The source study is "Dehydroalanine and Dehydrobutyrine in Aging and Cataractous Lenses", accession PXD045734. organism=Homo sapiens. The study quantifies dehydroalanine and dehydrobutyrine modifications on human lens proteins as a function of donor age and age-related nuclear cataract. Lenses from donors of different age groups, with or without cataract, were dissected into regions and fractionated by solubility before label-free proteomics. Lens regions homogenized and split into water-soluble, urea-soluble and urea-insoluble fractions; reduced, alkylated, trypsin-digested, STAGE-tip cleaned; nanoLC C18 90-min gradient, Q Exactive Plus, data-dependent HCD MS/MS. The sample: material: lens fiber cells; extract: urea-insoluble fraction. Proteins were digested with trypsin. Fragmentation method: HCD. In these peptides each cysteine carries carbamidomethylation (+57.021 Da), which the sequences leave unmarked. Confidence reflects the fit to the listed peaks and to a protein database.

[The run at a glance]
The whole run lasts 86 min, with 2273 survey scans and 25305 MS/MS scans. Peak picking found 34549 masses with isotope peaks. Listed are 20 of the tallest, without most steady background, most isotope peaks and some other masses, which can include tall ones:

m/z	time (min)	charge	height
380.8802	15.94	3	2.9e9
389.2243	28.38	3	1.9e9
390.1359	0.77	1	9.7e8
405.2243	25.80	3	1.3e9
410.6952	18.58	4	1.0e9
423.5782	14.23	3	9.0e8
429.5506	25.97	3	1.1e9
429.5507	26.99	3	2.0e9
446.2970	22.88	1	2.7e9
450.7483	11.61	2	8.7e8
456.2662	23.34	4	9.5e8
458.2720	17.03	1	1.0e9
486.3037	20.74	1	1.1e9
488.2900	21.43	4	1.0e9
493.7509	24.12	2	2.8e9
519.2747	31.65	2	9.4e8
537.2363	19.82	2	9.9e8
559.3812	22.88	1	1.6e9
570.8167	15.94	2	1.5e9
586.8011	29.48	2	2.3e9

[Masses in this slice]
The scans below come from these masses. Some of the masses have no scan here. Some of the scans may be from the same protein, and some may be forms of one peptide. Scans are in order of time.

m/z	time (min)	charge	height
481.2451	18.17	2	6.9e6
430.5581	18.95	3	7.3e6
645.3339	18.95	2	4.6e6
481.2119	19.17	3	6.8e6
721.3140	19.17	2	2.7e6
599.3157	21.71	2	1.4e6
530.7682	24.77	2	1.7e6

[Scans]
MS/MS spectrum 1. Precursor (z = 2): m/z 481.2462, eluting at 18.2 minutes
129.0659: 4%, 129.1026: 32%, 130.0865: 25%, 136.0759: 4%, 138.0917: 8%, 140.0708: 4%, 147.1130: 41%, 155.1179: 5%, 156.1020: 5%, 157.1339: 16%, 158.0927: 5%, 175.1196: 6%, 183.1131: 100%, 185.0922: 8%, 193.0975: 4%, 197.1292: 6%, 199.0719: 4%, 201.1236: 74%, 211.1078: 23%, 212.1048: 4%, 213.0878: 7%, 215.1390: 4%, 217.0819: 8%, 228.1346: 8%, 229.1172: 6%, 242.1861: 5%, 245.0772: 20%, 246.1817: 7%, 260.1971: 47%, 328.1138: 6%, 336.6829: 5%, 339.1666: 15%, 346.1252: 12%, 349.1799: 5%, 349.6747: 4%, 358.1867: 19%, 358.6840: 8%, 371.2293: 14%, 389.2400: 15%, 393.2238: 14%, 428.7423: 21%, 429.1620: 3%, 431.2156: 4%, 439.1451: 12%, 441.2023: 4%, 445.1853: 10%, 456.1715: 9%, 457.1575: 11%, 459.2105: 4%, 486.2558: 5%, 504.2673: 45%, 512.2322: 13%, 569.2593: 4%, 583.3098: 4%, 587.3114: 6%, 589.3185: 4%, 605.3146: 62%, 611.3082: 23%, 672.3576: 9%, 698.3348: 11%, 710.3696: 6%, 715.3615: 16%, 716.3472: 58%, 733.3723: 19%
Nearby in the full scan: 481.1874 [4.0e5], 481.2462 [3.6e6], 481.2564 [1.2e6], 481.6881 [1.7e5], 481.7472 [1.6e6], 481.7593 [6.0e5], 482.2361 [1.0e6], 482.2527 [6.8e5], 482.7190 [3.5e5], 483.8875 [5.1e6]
ID: EVQTN(deam)ELK
ID confidence: secure, 99%
Protein: Band 4.1-like protein 2 (EPB41L2, O43491)
Explained peaks: 201.1236 [a2], 605.3146 [y5], 716.3472 [y6-NH3], 260.1971 [y2], 504.2673 [y4], 147.1130 [y1], 129.1026 [y1-H2O], 130.0865 [y1-NH3], 211.1078 [b2-H2O], 245.0772 [int(N(deam)E)], 733.3723 [y6], 358.1867 [y6-H2O^2], 715.3615 [y6-H2O], 339.1666 [b3-H2O], 389.2400 [y3], 371.2293 [y3-H2O], 346.1252 [int(TN(deam)E)], 217.0819 [int(TN(deam))], 228.1346 [int(VQ)], 229.1172 [b2], 328.1138 [int(TN(deam)E-H2O)], 242.1861 [y2-H2O], 486.2558 [y4-H2O], 441.2023 [b4-NH3], 459.2105 [int(TN(deam)EL)], 199.0719 [int(TN(deam)-H2O)]

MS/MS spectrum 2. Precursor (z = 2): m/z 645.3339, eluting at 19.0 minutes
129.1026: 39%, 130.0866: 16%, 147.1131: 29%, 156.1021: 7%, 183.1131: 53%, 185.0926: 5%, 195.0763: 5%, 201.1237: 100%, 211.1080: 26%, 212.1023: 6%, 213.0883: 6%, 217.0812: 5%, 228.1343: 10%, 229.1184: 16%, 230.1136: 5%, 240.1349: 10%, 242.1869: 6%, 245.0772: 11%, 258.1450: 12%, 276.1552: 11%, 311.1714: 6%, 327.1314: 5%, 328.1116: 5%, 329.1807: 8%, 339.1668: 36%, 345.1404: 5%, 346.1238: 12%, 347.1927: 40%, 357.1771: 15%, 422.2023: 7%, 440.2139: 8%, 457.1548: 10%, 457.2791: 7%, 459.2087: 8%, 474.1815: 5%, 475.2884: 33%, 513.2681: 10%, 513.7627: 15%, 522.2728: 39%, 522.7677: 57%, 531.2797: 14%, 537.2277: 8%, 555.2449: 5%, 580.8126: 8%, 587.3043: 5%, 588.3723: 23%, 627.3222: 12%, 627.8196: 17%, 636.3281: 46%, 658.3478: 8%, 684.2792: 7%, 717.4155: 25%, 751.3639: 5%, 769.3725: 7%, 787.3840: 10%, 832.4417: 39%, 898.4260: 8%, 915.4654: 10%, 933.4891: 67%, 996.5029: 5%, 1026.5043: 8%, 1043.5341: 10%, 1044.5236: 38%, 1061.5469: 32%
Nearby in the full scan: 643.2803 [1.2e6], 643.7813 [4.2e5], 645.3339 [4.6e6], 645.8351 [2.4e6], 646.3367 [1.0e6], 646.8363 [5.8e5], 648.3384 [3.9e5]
Compared with scan 1, this peptide measures about 328.18 Da heavier. The peaks in common include that scan's b2 and y1. Shifted by that mass: that scan's y2 to 588.3723 (y5 here), y3 to 717.4155 (y6 here), y4 to 832.4417 (y7 here), y5 to 933.4891 (y8 here), y6 to 1061.5469 (y9 here).
ID: EVQTN(deam)ELKAEK
ID confidence: secure, 99%
Protein: Band 4.1-like protein 2 (EPB41L2, O43491)
Explained peaks: 201.1237 [a2], 933.4891 [y8], 522.7677 [y9-NH3^2], 636.3281 [prec-H2O^2], 347.1927 [y3], 129.1026 [y1-H2O], 832.4417 [y7], 522.2728 [y9-H2O^2], 1044.5236 [y9-NH3], 339.1668 [b3-H2O], 475.2884 [y4], 1061.5469 [y9], 147.1131 [y1], 211.1080 [b2-H2O], 717.4155 [y6], 588.3723 [y5], 130.0866 [y1-NH3], 229.1184 [b2], 357.1771 [b3], 531.2797 [y9^2], 258.1450 [y2-H2O], 346.1238 [int(TN(deam)E)], 276.1552 [y2], 245.0772 [int(N(deam)E)], 1043.5341 [y9-H2O], 228.1343 [int(VQ)], 459.2087 [int(TN(deam)EL)], 580.8126 [y10^2], 440.2139 [b4-H2O], 329.1807 [a3], 457.2791 [y4-H2O], 684.2792 [b6-H2O], 242.1869 [int(LK)], 212.1023 [int(QT-H2O)], 230.1136 [int(QT)], 996.5029 [b9-H2O], 327.1314 [int(QTN(deam)-H2O)], 555.2449 [b5-H2O], 345.1404 [int(QTN(deam))], 328.1116 [int(TN(deam)E-H2O)], 474.1815 [int(QTN(deam)E)], 217.0812 [int(TN(deam))]

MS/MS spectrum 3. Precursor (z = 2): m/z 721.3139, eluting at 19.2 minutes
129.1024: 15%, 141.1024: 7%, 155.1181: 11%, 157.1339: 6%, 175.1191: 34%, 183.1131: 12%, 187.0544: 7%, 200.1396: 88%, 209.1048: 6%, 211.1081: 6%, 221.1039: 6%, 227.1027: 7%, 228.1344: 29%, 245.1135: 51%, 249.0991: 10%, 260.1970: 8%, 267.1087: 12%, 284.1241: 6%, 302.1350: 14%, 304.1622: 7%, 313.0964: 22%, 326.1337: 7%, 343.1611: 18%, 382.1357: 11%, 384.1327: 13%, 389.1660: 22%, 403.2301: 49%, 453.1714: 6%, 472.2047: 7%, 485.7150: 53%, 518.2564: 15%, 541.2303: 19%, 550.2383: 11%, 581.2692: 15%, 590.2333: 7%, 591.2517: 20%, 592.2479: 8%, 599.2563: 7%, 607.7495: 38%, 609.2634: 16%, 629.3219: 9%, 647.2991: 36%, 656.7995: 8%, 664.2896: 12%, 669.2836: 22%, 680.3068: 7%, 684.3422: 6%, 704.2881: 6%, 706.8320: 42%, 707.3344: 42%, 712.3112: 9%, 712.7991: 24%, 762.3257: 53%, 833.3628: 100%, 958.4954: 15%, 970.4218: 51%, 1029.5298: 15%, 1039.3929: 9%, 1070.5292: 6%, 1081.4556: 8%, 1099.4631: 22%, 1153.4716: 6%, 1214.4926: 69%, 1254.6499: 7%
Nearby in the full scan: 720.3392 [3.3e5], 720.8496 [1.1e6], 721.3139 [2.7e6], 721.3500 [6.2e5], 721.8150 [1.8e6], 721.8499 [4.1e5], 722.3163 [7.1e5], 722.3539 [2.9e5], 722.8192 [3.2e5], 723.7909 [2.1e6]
ID: NIDEHAN(deam)EDVER
ID confidence: secure, 99%
Protein: Ras-related protein Rab-10 (RAB10, P61026)
Explained peaks: 833.3628 [y7], 200.1396 [a2], 1214.4926 [y10], 762.3257 [y6], 485.7150 [y8^2], 970.4218 [y8], 403.2301 [y3], 607.7495 [y10^2], 647.2991 [y5], 175.1191 [y1], 228.1344 [b2], 712.7991 [prec-NH3^2], 1099.4631 [y9], 389.1660 [b7-H2O^2], 591.2517 [b5-H2O], 541.2303 [y9-H2O^2], 343.1611 [b3], 609.2634 [b5], 581.2692 [a5], 518.2564 [y4], 664.2896 [y11^2], 267.1087 [int(EH)], 382.1357 [int(DEH)], 550.2383 [y9^2], 249.0991 [int(EH-H2O)], 1039.3929 [b9], 712.3112 [prec-H2O^2], 1081.4556 [y9-H2O], 304.1622 [y2], 326.1337 [b3-NH3], 472.2047 [b4], 211.1081 [b2-NH3], 453.1714 [int(DEHA)], 209.1048 [int(HA)]

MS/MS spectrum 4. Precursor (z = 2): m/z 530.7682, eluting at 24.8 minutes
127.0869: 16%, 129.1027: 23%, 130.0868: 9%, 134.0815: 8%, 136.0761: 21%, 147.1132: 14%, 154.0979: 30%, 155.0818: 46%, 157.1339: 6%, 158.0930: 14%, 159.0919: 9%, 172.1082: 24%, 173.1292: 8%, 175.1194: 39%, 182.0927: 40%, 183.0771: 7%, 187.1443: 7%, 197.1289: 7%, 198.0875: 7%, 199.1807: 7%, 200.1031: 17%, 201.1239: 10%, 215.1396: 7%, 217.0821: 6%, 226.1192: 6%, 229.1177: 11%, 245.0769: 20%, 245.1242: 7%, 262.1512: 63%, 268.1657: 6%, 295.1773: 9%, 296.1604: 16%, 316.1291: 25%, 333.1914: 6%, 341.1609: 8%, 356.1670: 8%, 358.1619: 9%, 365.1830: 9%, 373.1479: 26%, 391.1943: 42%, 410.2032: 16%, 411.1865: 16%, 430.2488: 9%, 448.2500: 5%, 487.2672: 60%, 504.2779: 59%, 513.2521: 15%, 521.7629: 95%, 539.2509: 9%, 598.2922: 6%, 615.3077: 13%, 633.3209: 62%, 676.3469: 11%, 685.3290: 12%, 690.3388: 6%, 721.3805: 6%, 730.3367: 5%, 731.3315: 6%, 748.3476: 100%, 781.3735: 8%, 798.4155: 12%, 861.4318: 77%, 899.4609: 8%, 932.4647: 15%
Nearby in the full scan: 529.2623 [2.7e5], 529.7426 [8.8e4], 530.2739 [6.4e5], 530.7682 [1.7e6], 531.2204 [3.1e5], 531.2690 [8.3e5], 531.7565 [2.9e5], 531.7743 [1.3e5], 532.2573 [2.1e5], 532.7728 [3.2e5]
ID: QALN(deam)EIESR
ID confidence: secure, 99%
Protein: Syntaxin-2 (STX2, P32856)
Explained peaks: 748.3476 [y6], 521.7629 [prec-H2O^2], 861.4318 [y7], 262.1512 [y2], 633.3209 [y5], 504.2779 [y4], 391.1943 [y3], 182.0927 [b2-H2O], 175.1194 [y1], 172.1082 [a2], 245.0769 [int(N(deam)E)], 200.1031 [b2], 411.1865 [b4-NH3], 410.2032 [b4-H2O], 296.1604 [b3-NH3], 932.4647 [y8], 158.0930 [y1-NH3], 615.3077 [y5-H2O], 229.1177 [int(LN(deam))], 201.1239 [int(LN(deam)-CO)], 358.1619 [int(LN(deam)E)], 539.2509 [b5-H2O], 295.1773 [b3-H2O], 781.3735 [b7-H2O], 183.0771 [b2-NH3], 245.1242 [y2-NH3], 217.0821 [int(ES)], 730.3367 [y6-H2O]

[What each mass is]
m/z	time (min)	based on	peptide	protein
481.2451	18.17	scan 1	EVQTN(deam)ELK	EPB41L2
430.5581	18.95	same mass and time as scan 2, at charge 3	EVQTN(deam)ELKAEK	EPB41L2
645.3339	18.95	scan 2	EVQTN(deam)ELKAEK	EPB41L2
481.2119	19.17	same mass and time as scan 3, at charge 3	NIDEHAN(deam)EDVER	RAB10
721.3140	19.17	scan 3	NIDEHAN(deam)EDVER	RAB10
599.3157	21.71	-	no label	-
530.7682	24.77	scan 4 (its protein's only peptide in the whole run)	QALN(deam)EIESR	STX2 (rests on one peptide)

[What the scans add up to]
- Scans 1 and 2: 2 peptides of Band 4.1-like protein 2 (EPB41L2, O43491). These scans cover residues 196-206 of its 1005 residues.